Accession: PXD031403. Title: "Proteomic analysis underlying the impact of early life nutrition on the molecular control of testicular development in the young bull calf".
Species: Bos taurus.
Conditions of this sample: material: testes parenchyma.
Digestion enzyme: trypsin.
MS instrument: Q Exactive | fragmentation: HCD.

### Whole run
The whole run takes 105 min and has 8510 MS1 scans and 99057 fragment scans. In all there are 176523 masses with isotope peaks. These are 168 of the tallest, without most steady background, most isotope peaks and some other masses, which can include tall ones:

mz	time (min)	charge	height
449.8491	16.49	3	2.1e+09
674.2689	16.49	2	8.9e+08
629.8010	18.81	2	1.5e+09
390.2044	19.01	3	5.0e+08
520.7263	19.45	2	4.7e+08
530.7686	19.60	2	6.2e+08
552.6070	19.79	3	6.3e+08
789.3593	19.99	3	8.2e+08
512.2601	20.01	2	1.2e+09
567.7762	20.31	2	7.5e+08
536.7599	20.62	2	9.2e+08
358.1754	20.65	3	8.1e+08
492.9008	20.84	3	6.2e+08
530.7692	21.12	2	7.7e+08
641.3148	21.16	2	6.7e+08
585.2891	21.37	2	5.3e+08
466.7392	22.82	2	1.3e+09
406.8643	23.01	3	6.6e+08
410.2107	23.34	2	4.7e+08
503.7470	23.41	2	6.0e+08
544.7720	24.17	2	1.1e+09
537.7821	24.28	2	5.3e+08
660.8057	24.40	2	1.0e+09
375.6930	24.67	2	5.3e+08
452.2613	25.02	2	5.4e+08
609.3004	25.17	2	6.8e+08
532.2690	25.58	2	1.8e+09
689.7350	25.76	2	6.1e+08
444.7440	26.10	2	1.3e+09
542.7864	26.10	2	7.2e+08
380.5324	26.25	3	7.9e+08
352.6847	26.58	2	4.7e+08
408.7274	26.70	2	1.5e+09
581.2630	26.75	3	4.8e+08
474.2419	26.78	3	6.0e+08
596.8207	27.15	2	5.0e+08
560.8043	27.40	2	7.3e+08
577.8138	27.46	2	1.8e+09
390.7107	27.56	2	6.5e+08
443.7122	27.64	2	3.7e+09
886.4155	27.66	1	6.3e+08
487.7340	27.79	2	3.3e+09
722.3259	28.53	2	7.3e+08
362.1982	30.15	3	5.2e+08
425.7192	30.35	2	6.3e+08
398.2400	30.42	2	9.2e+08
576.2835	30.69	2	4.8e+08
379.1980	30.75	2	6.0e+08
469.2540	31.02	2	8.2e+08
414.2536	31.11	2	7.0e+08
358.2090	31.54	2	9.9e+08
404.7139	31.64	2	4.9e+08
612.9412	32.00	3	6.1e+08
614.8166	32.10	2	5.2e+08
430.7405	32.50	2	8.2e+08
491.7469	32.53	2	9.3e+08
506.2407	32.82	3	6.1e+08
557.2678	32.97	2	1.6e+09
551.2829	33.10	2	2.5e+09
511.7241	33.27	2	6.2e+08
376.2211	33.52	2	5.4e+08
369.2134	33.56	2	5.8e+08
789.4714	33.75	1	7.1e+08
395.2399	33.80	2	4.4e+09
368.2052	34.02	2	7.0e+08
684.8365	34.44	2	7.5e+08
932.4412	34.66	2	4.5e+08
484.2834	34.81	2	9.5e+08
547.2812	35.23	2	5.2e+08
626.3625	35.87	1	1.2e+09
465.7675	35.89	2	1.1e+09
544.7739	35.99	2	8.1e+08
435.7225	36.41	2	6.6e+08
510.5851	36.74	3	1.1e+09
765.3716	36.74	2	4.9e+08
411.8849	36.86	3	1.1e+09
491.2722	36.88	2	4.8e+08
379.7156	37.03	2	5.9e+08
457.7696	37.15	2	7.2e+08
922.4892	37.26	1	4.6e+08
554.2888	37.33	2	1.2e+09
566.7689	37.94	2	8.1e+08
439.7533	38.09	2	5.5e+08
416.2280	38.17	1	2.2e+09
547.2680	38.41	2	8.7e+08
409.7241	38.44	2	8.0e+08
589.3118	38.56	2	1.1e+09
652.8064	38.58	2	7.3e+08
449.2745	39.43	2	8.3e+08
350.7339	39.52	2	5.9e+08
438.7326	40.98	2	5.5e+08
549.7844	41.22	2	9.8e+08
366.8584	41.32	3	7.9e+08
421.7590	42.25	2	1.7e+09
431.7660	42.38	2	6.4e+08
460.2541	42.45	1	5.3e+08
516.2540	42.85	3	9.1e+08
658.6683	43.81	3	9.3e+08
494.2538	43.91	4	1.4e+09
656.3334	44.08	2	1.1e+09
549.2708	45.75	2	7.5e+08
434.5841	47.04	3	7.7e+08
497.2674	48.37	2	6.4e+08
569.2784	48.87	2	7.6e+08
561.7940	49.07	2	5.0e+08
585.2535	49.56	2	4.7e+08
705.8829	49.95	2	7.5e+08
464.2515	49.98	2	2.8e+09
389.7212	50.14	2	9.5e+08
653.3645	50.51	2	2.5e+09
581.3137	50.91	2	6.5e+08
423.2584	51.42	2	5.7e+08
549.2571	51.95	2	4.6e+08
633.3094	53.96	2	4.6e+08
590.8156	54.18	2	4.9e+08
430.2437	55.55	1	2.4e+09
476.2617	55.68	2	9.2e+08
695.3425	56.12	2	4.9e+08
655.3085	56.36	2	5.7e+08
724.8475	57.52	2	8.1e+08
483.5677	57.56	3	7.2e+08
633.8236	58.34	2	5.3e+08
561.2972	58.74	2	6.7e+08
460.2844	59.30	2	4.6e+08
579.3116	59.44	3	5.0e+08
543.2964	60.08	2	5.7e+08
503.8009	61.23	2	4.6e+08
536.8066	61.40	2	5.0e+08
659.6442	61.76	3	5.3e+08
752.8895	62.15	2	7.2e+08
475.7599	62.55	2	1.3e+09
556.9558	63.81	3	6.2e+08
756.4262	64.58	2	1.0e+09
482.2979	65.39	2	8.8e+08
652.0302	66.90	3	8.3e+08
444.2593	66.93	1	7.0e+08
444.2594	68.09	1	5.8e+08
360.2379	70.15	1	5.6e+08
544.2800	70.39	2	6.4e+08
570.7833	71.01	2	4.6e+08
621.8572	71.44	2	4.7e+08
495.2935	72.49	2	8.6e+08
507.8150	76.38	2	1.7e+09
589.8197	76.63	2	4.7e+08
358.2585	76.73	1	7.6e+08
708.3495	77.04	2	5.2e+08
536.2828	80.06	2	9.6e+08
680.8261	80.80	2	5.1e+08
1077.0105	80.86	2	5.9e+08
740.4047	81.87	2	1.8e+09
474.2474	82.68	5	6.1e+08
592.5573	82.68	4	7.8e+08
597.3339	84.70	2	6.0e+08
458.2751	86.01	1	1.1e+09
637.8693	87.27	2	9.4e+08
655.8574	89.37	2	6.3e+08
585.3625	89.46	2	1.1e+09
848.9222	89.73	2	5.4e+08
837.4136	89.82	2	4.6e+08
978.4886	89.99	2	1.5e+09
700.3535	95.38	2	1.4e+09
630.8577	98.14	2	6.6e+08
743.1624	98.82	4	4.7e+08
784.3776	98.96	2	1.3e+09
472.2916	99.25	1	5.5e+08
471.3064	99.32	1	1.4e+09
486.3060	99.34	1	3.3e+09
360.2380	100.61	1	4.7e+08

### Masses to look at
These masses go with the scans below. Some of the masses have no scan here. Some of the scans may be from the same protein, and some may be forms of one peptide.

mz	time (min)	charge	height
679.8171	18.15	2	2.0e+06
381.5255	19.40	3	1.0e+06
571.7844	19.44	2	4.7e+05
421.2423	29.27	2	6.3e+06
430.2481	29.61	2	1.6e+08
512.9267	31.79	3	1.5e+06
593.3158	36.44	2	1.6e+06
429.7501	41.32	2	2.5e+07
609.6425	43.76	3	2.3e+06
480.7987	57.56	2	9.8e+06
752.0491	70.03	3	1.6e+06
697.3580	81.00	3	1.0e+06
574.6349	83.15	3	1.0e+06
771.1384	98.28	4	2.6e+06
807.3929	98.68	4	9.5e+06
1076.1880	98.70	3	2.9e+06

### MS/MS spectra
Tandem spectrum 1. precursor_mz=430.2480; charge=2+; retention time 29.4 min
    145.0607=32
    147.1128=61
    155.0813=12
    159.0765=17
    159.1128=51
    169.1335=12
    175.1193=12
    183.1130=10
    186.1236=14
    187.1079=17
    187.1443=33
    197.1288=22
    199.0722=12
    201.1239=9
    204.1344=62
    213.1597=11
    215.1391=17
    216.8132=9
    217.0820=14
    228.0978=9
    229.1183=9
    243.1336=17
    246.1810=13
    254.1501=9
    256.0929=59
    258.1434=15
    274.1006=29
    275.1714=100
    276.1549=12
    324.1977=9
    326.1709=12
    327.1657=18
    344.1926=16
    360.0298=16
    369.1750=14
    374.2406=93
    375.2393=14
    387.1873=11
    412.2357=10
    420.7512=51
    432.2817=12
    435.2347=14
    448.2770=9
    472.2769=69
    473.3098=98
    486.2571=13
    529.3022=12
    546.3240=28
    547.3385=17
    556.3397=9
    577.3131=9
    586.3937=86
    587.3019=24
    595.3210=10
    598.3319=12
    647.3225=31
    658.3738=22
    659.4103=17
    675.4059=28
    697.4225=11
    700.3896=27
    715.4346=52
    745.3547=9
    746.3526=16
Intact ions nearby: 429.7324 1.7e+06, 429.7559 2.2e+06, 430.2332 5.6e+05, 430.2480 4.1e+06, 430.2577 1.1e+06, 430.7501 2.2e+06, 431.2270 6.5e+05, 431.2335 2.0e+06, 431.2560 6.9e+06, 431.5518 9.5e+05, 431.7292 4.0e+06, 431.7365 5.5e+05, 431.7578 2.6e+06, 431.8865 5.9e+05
Fragment assignments:
| m/z | ion |
|---|---|
| 147.1128 | y1 +K |
| 204.1344 | y2 +G |
| 275.1714 | y3 +A |
| 374.2406 | y4 +V |
| 473.3098 | y5 +V |
| 586.3937 | y6 +L |
| 715.4346 | y7 +E |
| 145.0607 | b2 +GS |
| 274.1006 | b3 +E |
| 387.1873 | b4 +L |
| 486.2571 | b5 +V |
| 186.1236 | y2-H2O |
| 187.1079 | y2-NH3 |
| 258.1434 | y3-NH3 |
| 697.4225 | y7-H2O |
| 256.0929 | b3-H2O |
| 369.1750 | b4-H2O |
| 199.0722 | int(SE-H2O) |
| 213.1597 | int(LV) |
| 215.1391 | int(EL-CO) |
| 217.0820 | int(SE) |
| 243.1336 | int(EL) |
Rank 1: GSELVVAGK
Assignment confidence: 0.50
Lower-ranked matches: GSEIVVAGK (confidence 0.50)
From: Inter-alpha-trypsin inhibitor heavy chain H4 (ITIH4, Q3T052)

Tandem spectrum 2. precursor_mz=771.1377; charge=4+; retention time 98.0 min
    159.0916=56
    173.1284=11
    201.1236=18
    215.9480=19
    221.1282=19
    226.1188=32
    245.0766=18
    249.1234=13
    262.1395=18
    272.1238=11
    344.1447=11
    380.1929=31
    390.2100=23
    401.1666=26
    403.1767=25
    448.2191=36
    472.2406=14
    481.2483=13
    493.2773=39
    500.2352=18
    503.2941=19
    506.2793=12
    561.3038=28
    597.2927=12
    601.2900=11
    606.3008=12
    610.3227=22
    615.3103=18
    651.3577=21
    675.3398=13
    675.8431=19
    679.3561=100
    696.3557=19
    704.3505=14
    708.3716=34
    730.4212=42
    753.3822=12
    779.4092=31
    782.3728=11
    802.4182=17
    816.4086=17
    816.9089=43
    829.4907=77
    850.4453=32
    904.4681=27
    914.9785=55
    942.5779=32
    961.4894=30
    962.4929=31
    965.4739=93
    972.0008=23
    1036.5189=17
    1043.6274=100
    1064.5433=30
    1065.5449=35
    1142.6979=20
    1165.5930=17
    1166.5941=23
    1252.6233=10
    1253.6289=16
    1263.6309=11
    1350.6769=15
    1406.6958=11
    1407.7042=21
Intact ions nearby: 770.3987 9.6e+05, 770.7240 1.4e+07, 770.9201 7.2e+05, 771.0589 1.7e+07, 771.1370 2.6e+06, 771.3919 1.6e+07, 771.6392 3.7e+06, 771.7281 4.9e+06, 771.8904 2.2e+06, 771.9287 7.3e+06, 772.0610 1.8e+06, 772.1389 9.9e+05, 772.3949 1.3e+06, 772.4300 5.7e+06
Fragment assignments:
| m/z | ion |
|---|---|
| 506.2793 | y4 |
| 1263.6309 | y11 |
| 802.4182 | y14++ +VQI |
| 914.9785 | y16++ +PQ |
| 610.3227 | y16+++ |
| 972.0008 | y17++ +N |
| 1036.5189 | y18++ +E |
| 403.1767 | b3-H2O |
| 159.0916 | W immonium |
Rank 1: FSWIEVTFENPQVQIHASPEHVVMTR
Assignment confidence: 0.60
From: Inter-alpha-trypsin inhibitor heavy chain H4 (ITIH4, Q3T052), if the peptide is right
Probable second peptide in the scan: IEHLWPQGPSTVDAAFLWDK, 3+, precursor 770.72. Ions: y2 262.1395, b3 380.1929, y3 448.2191, b4 493.2773, y4 561.3038, b5 679.3561, y5 708.3716, y6 779.4092, y7 850.4453, b7 904.4681, b8 961.4894, y8 965.4739, y9 1064.5433, y10 1165.5930, y11 1252.6233, y13 1406.6958

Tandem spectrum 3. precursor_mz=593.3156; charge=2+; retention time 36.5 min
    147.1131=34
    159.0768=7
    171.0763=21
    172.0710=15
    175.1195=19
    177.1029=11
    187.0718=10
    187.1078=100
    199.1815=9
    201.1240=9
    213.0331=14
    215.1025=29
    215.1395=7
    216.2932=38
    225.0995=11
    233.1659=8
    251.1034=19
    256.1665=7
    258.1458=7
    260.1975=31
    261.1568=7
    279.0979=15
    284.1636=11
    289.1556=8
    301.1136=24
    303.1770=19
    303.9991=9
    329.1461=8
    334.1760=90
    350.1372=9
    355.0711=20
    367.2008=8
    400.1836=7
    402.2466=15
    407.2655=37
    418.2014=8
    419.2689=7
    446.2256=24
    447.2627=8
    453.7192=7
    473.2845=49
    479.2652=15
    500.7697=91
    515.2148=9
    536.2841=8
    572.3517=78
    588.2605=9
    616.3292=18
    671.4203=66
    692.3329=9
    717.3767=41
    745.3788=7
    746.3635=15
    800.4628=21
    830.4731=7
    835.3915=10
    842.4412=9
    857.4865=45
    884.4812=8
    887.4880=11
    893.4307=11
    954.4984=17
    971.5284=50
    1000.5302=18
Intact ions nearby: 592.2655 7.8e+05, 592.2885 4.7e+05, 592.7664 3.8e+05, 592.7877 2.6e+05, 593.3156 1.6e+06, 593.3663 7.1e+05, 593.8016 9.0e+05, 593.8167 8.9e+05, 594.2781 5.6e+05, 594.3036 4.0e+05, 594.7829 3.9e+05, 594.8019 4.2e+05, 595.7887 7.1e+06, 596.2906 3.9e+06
Fragment assignments:
| m/z | ion |
|---|---|
| 175.1195 | y1 +R |
| 303.1770 | y2 +Q |
| 402.2466 | y3 +V |
| 473.2845 | y4 +A |
| 572.3517 | y5 +V |
| 671.4203 | y6 +V |
| 800.4628 | y7 +E |
| 857.4865 | y8 +G |
| 971.5284 | y9 +N |
| 215.1025 | b2 +DV |
| 329.1461 | b3 +N |
| 515.2148 | b5 +GE |
| 954.4984 | y9-NH3 |
| 187.1078 | a2 |
| 301.1136 | int(NGE) |
| 400.1836 | int(VNGE) |
Rank 1: DVNGEVVAVQR
Assignment confidence: 0.99
From: DNA repair protein RAD50 (RAD50, G3X6W2)

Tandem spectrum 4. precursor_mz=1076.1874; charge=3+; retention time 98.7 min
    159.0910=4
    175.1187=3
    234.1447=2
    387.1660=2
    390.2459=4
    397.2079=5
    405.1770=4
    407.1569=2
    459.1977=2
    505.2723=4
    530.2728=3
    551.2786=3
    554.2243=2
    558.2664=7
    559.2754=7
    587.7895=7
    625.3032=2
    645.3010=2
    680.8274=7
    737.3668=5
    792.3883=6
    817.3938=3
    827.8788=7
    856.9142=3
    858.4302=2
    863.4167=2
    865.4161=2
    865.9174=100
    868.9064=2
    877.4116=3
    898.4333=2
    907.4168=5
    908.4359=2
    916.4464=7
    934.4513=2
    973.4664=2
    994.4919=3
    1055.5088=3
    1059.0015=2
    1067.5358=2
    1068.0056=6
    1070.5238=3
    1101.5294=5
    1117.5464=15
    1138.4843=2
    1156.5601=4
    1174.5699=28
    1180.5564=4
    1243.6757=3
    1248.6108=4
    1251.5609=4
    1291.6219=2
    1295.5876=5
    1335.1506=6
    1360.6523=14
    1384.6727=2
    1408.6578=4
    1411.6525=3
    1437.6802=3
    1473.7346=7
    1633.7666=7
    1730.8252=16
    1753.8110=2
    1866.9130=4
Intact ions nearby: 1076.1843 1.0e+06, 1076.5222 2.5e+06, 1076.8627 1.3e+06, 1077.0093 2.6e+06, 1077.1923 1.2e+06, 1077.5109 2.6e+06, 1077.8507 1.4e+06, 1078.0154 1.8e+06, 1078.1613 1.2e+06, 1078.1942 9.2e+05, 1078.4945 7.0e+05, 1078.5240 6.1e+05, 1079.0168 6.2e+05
Fragment assignments:
| m/z | ion |
|---|---|
| 175.1187 | y1 +R |
| 390.2459 | y3 +SK |
| 505.2723 | y4 +D |
| 792.3883 | y7 +TAD |
| 907.4168 | y8 +D |
| 1117.5464 | y10 +PL |
| 559.2754 | y10++ |
| 1174.5699 | y11 +G |
| 587.7895 | y11++ |
| 1360.6523 | y12 +W |
| 680.8274 | y12++ |
| 1473.7346 | y13 +L |
| 737.3668 | y13++ |
| 908.4359 | y16++ +QDV |
| 1291.6219 | y23++ |
| 1335.1506 | y24++ +S |
| 1384.6727 | y25++ +V |
| 459.1977 | b4 |
| 558.2664 | b5 +V |
| 645.3010 | b6 +S |
| 916.4464 | b9 +GTL |
| 973.4664 | b10 +G |
| 1101.5294 | b11 +Q |
| 551.2786 | b11++ |
| 1248.6108 | b12 +F |
| 1411.6525 | b13 +Y |
| 827.8788 | b15++ +QD |
| 1753.8110 | b16 +V |
| 877.4116 | b16++ |
| 1866.9130 | b17 +L |
| 1055.5088 | b19++ +WG |
| 1156.5601 | y11-H2O |
| 898.4333 | b9-H2O |
| 868.9064 | b16-NH3++ |
| 530.2728 | a5 |
| 1070.5238 | precursor-NH3+++ |
| 407.1569 | int(YQD) |
| 554.2243 | int(FYQD) |
| 159.0910 | W immonium |
Rank 1: FSSHVSGTLGQFYQDVLWGPLDTADDSKR
Assignment confidence: 0.99
From: Inter-alpha-trypsin inhibitor heavy chain H4 (ITIH4, Q3T052)
Probable second peptide in the scan: YGTTPPQLDADSSYFLYSK, 2+, precursor 1077.01. Ions: y2 234.1447, y3 397.2079, b8 858.4302, y8 994.4919, y10 1180.5564, y12 1408.6578, y14 1633.7666, y15 1730.8252

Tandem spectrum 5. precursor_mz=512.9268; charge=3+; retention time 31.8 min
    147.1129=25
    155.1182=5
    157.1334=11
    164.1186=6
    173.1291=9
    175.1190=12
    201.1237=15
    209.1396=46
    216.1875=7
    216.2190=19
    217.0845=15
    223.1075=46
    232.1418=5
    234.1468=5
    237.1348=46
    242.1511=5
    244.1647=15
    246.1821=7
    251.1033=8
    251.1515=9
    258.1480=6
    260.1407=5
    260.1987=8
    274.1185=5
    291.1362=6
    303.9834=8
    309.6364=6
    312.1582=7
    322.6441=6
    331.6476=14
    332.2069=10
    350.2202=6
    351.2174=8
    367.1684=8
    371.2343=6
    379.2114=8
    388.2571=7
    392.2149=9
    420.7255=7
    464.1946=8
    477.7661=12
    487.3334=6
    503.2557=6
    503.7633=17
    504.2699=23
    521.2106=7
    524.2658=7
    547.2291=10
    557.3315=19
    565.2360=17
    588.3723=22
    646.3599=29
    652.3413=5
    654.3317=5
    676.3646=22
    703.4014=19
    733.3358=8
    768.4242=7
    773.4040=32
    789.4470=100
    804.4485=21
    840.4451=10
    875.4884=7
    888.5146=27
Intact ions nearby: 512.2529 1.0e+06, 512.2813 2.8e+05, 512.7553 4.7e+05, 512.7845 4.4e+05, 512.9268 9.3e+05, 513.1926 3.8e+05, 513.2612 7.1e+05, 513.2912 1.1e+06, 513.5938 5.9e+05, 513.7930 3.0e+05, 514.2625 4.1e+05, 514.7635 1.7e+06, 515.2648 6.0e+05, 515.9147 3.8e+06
Fragment assignments:
| m/z | ion |
|---|---|
| 147.1129 | y1 +K |
| 260.1987 | y2 +L |
| 388.2571 | y3 +Q |
| 487.3334 | y4 +V |
| 244.1647 | y4++ |
| 588.3723 | y5 +T |
| 703.4014 | y6 +D |
| 804.4485 | y7 +T |
| 875.4884 | y8 +A |
| 464.1946 | b4 |
| 565.2360 | b5 +T |
| 331.6476 | b6++ +P |
| 733.3358 | b7 +A |
| 367.1684 | b7++ |
| 371.2343 | y3-NH3 |
| 477.7661 | y9-H2O++ |
| 654.3317 | y12-H2O++ |
| 547.2291 | b5-H2O |
| 274.1185 | b5-H2O++ |
| 322.6441 | b6-H2O++ |
Rank 1: PNHDTPATDTVQLK
Assignment confidence: 0.99
From: Pleckstrin homology domain containing A5 (PLEKHA5, A0A3Q1MKS3)

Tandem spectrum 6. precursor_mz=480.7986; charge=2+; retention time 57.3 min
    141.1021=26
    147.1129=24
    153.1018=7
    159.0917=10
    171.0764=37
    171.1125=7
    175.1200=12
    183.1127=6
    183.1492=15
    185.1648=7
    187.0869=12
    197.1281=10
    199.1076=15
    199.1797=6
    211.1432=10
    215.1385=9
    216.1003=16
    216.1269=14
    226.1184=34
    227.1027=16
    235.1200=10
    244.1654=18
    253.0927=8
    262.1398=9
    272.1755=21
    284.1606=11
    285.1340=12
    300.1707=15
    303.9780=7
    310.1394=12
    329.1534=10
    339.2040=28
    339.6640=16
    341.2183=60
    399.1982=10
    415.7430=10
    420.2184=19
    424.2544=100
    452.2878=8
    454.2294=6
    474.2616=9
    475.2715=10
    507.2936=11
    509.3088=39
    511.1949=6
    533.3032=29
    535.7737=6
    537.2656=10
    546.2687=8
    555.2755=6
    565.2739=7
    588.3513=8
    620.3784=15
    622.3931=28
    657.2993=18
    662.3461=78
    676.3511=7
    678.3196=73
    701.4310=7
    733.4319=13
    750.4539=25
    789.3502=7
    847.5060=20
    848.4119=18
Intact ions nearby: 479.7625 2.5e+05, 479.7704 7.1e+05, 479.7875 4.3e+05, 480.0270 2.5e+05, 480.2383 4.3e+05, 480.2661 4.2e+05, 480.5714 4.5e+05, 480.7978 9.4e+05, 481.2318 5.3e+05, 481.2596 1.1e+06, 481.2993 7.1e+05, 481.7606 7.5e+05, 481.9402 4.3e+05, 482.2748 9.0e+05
Fragment assignments:
| m/z | ion |
|---|---|
| 147.1129 | y1 +K |
| 244.1654 | y2 +P |
| 341.2183 | y3 +P |
| 509.3088 | y5 +PA |
| 622.3931 | y6 +L |
| 750.4539 | y7 +Q |
| 847.5060 | y8 +P |
| 424.2544 | y8++ |
| 211.1432 | b2 +LP |
| 339.2040 | b3 +Q |
| 452.2878 | b4 +L |
| 620.3784 | b6 +PA |
| 733.4319 | y7-NH3 |
| 415.7430 | y8-NH3++ |
| 183.1492 | a2 |
| 507.2936 | int(PQLPA) |
Rank 1: LPQLPAPPK
Assignment confidence: 0.99
From: MICOS complex subunit MIC13 (MICOS13, A0AAA9TCD6)

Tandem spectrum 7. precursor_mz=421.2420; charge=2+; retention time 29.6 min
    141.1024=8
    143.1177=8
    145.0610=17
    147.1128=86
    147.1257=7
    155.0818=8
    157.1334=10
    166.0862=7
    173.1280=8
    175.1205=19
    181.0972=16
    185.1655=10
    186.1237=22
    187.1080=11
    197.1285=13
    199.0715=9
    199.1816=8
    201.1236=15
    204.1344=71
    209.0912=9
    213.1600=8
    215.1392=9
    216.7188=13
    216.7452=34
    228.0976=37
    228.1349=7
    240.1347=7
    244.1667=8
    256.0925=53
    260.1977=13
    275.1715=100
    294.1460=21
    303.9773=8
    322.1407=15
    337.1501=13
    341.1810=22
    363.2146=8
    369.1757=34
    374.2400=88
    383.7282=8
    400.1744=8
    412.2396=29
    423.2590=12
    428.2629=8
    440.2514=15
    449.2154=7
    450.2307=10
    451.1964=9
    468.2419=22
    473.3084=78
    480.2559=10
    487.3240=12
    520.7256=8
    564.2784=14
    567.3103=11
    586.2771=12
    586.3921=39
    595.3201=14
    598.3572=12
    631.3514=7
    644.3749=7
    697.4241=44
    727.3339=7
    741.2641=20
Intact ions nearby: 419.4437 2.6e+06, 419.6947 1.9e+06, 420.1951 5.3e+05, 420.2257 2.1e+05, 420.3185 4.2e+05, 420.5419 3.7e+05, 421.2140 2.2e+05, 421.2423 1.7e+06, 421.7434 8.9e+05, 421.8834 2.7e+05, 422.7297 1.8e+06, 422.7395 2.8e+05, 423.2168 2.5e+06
Fragment assignments:
| m/z | ion |
|---|---|
| 147.1128 | y1 +K |
| 204.1344 | y2 +G |
| 275.1715 | y3 +A |
| 374.2400 | y4 +V |
| 473.3084 | y5 +V |
| 586.3921 | y6 +L |
| 697.4241 | y7 +E[-18.0106] |
| 145.0610 | b2 +GS |
| 256.0925 | b3 +E[-18.0106] |
| 369.1757 | b4 +L |
| 468.2419 | b5 +V |
| 567.3103 | b6 +V |
| 186.1237 | y2-H2O |
| 187.1080 | y2-NH3 |
| 383.7282 | y8-H2O++ |
| 450.2307 | b5-H2O |
| 228.0976 | a3 |
| 341.1810 | a4 |
| 440.2514 | a5 |
| 412.2396 | precursor-H2O++ |
| 185.1655 | int(LV-CO) |
| 199.0715 | int(SE[-18.0106]) |
| 213.1600 | int(LV) |
| 228.1349 | int(VAG) |
| 423.2590 | int(E[-18.0106]LVV) |
Rank 1: GSE[-18.0106]LVVAGK
Assignment confidence: 0.45
Lower-ranked matches: GSE[-18.0106]IVVAGK (confidence 0.45)
From: Inter-alpha-trypsin inhibitor heavy chain H4 (ITIH4, Q3T052)

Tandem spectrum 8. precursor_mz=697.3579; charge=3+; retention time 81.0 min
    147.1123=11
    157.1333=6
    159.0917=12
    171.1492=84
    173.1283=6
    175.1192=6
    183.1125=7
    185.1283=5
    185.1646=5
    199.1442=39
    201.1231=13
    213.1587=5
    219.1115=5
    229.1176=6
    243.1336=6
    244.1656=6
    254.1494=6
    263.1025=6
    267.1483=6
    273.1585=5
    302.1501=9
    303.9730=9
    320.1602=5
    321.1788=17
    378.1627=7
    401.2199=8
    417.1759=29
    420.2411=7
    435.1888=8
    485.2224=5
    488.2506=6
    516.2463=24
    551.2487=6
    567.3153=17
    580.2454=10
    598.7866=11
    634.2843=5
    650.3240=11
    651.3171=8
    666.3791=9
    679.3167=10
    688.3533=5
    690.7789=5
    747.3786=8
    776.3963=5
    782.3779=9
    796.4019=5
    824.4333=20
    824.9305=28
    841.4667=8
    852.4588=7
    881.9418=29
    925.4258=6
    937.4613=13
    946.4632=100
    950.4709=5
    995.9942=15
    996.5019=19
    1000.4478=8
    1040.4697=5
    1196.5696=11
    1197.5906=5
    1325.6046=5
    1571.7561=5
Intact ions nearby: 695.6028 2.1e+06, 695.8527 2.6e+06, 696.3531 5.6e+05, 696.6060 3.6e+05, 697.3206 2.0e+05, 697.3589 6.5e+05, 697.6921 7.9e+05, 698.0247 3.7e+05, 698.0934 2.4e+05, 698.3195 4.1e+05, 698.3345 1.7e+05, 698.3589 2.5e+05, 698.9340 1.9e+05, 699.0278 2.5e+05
Fragment assignments:
| m/z | ion |
|---|---|
| 147.1123 | y1 +K |
| 321.1788 | y3 +SS |
| 420.2411 | y4 +V |
| 567.3153 | y5 +F |
| 666.3791 | y6 +V |
| 852.4588 | y7 +W |
| 824.4333 | y15++ |
| 881.9418 | y16++ +D |
| 946.4632 | y17++ +E |
| 995.9942 | y18++ +V |
| 199.1442 | b2 +VV |
| 950.4709 | y8-NH3 |
| 937.4613 | y17-H2O++ |
| 171.1492 | a2 |
| 201.1231 | int(VE-CO) |
| 229.1176 | int(VE) |
| 159.0917 | W immonium |
| 824.9305 | y15++ M+1 |
| 996.5019 | y18++ M+1 |
Rank 1: VVEDGARLPGEDWVFVSSK
Assignment confidence: 0.99
From: GDP-L-fucose synthase (GFUS, A0A3S5ZPJ7)

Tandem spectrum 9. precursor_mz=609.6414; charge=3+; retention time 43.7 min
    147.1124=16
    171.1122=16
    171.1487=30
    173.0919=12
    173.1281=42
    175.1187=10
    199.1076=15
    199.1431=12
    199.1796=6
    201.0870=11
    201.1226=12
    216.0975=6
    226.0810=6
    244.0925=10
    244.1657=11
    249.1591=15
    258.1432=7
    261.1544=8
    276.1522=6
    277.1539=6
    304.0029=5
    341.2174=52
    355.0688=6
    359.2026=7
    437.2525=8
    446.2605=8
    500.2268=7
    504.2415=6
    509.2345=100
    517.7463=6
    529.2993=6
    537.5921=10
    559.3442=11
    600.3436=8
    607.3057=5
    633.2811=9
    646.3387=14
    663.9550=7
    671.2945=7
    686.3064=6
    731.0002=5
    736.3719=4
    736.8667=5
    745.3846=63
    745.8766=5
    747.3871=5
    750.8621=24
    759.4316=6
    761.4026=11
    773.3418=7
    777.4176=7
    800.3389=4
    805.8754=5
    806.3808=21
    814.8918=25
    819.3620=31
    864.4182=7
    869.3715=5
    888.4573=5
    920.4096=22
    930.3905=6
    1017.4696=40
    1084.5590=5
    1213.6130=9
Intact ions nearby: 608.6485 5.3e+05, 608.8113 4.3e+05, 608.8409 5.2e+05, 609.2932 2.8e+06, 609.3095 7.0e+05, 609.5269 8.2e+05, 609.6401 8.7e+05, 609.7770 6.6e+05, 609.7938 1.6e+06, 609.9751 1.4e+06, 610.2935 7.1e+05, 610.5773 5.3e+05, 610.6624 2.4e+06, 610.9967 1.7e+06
Fragment assignments: no ion series assigned
Rank 1: unidentified

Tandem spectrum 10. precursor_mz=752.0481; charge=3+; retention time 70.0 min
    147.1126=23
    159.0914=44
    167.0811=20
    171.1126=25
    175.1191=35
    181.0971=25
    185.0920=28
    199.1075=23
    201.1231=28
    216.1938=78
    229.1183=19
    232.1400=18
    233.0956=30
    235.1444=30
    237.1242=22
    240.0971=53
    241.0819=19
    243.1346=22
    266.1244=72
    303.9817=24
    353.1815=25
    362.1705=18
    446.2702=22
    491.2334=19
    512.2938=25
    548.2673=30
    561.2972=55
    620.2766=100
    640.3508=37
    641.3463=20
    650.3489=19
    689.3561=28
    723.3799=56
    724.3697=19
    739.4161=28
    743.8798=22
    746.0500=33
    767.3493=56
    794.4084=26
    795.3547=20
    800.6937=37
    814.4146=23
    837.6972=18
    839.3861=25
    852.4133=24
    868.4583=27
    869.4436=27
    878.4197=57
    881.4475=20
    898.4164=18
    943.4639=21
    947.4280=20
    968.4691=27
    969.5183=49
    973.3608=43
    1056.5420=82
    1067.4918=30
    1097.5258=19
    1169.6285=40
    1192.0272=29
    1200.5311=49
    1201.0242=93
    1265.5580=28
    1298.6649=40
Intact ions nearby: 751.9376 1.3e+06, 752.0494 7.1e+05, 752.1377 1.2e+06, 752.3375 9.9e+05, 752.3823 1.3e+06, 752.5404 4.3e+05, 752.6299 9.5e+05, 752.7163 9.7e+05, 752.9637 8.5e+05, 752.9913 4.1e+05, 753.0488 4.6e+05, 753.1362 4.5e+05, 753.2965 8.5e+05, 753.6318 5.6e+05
Fragment assignments:
| m/z | ion |
|---|---|
| 175.1191 | y1 +R |
| 512.2938 | y4 +SLH |
| 640.3508 | y5 +Q |
| 739.4161 | y6 +V |
| 868.4583 | y7 +E |
| 969.5183 | y8 +T |
| 1056.5420 | y9 +S |
| 1169.6285 | y10 +L |
| 1298.6649 | y11 +E |
| 869.4436 | y15-H2O++ |
| 240.0971 | b2-NH3 |
| 353.1815 | b3-NH3 |
| 839.3861 | b7-H2O |
| 1067.4918 | b9-H2O |
| 746.0500 | precursor-H2O+++ |
Rank 1: QQLEEQTVELSTEVQSLHR
Assignment confidence: 0.99
From: DNA repair protein RAD50 (RAD50, G3X6W2)

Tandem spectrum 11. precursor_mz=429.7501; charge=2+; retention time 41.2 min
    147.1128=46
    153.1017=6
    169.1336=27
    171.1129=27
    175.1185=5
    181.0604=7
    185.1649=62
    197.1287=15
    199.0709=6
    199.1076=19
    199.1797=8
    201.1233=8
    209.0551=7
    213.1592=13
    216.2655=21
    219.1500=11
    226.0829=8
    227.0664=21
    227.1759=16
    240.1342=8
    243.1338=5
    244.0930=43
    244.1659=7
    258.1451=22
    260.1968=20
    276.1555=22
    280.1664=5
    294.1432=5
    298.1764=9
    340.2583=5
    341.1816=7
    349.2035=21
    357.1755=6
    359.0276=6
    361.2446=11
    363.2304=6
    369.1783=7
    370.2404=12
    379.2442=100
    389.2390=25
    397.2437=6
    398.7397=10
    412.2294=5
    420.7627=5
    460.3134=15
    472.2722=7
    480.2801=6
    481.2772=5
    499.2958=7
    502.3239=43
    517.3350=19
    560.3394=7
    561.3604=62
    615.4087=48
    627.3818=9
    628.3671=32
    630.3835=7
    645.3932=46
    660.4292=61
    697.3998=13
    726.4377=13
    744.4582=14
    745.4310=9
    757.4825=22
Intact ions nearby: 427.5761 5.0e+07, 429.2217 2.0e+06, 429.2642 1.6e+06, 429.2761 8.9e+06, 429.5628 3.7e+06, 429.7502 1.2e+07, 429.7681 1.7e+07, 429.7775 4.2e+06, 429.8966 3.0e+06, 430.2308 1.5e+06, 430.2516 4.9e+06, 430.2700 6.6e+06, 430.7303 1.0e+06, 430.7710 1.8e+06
Fragment assignments:
| m/z | ion |
|---|---|
| 147.1128 | y1 +K |
| 276.1555 | y2 +E |
| 389.2390 | y3 +L |
| 502.3239 | y4 +L |
| 615.4087 | y5 +I |
| 244.0930 | b2 +DQ |
| 357.1755 | b3 +I |
| 258.1451 | y2-H2O |
| 726.4377 | y6-NH3 |
| 363.2304 | y6-H2O++ |
| 226.0829 | b2-H2O |
| 227.0664 | b2-NH3 |
| 340.2583 | int(ILL) |
Rank 1: DQILLEK
Assignment confidence: 0.80
From: Golgin B1 (GOLGB1, A0AAA9T5L8), if the peptide is right
Probable second peptide in the scan: TPVTVTLK, 2+, precursor 429.77. Ions: b2 199.1076, y2 260.1968, b3 298.1764, y3 361.2446, y4 460.3134, y5 561.3604, y6 660.4292, y7 757.4825

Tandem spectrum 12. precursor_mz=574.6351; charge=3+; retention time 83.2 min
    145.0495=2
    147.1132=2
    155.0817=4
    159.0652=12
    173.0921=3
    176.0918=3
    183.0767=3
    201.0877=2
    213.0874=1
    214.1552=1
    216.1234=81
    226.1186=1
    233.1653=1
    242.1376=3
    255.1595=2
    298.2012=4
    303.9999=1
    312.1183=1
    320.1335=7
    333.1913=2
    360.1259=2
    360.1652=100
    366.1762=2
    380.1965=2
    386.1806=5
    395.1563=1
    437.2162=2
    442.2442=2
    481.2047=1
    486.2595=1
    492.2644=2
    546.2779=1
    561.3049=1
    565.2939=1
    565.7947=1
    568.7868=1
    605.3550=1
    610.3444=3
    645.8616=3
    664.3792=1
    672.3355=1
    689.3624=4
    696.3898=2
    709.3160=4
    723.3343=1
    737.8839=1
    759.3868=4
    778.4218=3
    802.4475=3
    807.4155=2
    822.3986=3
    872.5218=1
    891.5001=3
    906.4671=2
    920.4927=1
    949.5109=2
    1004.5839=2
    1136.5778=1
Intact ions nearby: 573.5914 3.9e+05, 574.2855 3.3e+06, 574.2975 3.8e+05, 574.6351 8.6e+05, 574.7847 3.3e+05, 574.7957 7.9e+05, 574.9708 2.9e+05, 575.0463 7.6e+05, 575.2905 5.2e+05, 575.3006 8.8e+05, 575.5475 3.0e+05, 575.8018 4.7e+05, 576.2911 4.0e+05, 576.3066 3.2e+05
Fragment assignments:
| m/z | ion |
|---|---|
| 147.1132 | y1 +K |
| 664.3792 | y5 |
| 778.4218 | y6 +N |
| 891.5001 | y7 +L |
| 1004.5839 | y8 +L |
| 610.3444 | y10++ +SQ |
| 645.8616 | y11++ +A |
| 696.3898 | y12++ +T |
| 201.0877 | b2 +EA |
| 183.0767 | b2-H2O |
| 312.1183 | b3-H2O |
| 173.0921 | a2 |
Rank 1: EAETASQLLNDFVRK via the M+1 peak
Assignment confidence: 0.90
From: DNA repair protein RAD50 (RAD50, G3X6W2)

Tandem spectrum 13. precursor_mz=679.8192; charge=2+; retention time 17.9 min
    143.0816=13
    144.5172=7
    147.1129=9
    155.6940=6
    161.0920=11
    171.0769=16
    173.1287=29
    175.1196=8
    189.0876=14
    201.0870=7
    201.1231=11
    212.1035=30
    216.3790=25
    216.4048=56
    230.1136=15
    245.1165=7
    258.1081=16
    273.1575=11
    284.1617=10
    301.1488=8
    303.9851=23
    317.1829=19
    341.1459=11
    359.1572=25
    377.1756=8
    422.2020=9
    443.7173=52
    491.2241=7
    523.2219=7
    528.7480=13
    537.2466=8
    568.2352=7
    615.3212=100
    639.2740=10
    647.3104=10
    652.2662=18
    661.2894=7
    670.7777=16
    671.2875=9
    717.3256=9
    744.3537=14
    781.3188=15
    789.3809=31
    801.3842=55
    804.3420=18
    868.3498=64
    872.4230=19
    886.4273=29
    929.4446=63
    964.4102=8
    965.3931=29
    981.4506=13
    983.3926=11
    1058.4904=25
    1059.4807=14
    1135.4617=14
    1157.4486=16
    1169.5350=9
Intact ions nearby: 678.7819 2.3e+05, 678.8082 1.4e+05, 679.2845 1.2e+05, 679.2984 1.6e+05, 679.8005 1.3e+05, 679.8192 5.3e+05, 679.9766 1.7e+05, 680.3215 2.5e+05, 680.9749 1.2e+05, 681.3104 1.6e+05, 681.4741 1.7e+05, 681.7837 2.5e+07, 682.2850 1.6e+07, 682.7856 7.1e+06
Fragment assignments:
| m/z | ion |
|---|---|
| 175.1196 | y1 +R |
| 615.3212 | y7 |
| 801.3842 | y9 +GE |
| 872.4230 | y10 +A |
| 929.4446 | y11 +G |
| 1058.4904 | y12 +E |
| 230.1136 | b3 +ASA |
| 301.1488 | b4 +A |
| 212.1035 | b3-H2O |
| 273.1575 | a4 |
| 258.1081 | int(AEG) |
| 341.1459 | int(GEPG) |
| 359.1572 | int(SAAE) |
Rank 1: ASAAEGAGEPGASAGR
Assignment confidence: 0.99
From: WD repeat-containing protein 26 (WDR26, A0AAA9S7S4)

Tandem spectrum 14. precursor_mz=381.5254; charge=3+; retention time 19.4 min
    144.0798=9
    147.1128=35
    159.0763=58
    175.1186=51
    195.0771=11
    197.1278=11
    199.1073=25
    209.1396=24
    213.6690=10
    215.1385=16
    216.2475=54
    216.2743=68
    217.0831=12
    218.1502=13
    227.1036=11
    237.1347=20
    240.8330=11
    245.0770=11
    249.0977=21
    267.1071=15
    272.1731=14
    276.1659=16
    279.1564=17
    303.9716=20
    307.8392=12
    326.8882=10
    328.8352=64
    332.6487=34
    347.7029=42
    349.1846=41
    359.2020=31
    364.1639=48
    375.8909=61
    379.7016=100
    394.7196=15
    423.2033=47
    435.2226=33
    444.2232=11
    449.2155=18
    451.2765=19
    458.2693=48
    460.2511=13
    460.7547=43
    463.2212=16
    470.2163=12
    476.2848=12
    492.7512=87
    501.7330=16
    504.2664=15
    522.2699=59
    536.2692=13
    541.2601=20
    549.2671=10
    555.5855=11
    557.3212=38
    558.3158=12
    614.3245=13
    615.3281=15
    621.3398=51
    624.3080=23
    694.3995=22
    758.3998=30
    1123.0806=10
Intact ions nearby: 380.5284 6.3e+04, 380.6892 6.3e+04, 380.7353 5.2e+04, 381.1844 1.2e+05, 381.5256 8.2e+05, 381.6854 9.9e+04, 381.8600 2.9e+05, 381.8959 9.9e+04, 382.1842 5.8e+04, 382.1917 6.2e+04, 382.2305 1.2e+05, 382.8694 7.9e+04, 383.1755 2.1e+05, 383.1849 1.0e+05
Fragment assignments:
| m/z | ion |
|---|---|
| 175.1186 | y1 +R |
| 276.1659 | y2 +T |
| 423.2033 | y3 +M[+15.9949] |
| 522.2699 | y4 +V |
| 621.3398 | y5 +V |
| 758.3998 | y6 +H |
| 379.7016 | y6++ |
| 444.2232 | y7++ +E |
| 492.7512 | y8++ +P |
| 328.8352 | y8+++ |
| 536.2692 | y9++ +S |
| 159.0763 | b2 +AS |
| 359.2020 | y3-CH4SO |
| 458.2693 | y4-CH4SO |
| 694.3995 | y6-CH4SO |
| 347.7029 | y6-CH4SO++ |
| 435.2226 | y7-H2O++ |
| 504.2664 | y9-CH4SO++ |
| 364.1639 | int(PEH) |
Rank 1: ASPEHVVM[+15.9949]TR
Assignment confidence: 0.99
From: Inter-alpha-trypsin inhibitor heavy chain H4 (ITIH4, Q3T052)

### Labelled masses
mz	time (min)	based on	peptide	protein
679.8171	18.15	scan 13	ASAAEGAGEPGASAGR	WDR26
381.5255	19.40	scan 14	ASPEHVVM[+15.9949]TR	ITIH4
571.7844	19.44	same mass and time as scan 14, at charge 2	ASPEHVVM[+15.9949]TR	ITIH4
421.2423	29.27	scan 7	GSE[-18.0106]LVVAGK (I or L uncertain)	ITIH4
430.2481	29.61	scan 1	GSELVVAGK (I or L uncertain)	ITIH4
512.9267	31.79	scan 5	PNHDTPATDTVQLK	PLEKHA5
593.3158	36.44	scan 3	DVNGEVVAVQR	RAD50
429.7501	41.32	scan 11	DQILLEK (uncertain)	GOLGB1, if the peptide is right
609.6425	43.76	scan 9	unknown	-
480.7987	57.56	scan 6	LPQLPAPPK	MICOS13
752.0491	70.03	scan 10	QQLEEQTVELSTEVQSLHR	RAD50
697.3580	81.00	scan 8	VVEDGARLPGEDWVFVSSK	GFUS
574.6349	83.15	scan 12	EAETASQLLNDFVRK via the M+1 peak	RAD50
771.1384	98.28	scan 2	FSWIEVTFENPQVQIHASPEHVVMTR (uncertain)	ITIH4, if the peptide is right
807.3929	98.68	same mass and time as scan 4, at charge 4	FSSHVSGTLGQFYQDVLWGPLDTADDSKR	ITIH4
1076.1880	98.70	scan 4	FSSHVSGTLGQFYQDVLWGPLDTADDSKR	ITIH4

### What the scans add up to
- Scans 1, 4, 7 and 14: 3 peptides of Inter-alpha-trypsin inhibitor heavy chain H4 (ITIH4, Q3T052). These scans cover residues 489-497, 782-791 and 853-881 of its 916 residues. Scan 2 may belong here too.
- Scans 3, 10 and 12: 3 peptides of DNA repair protein RAD50 (RAD50, G3X6W2). These scans cover residues 88-98, 407-421 and 885-903 of its 1312 residues.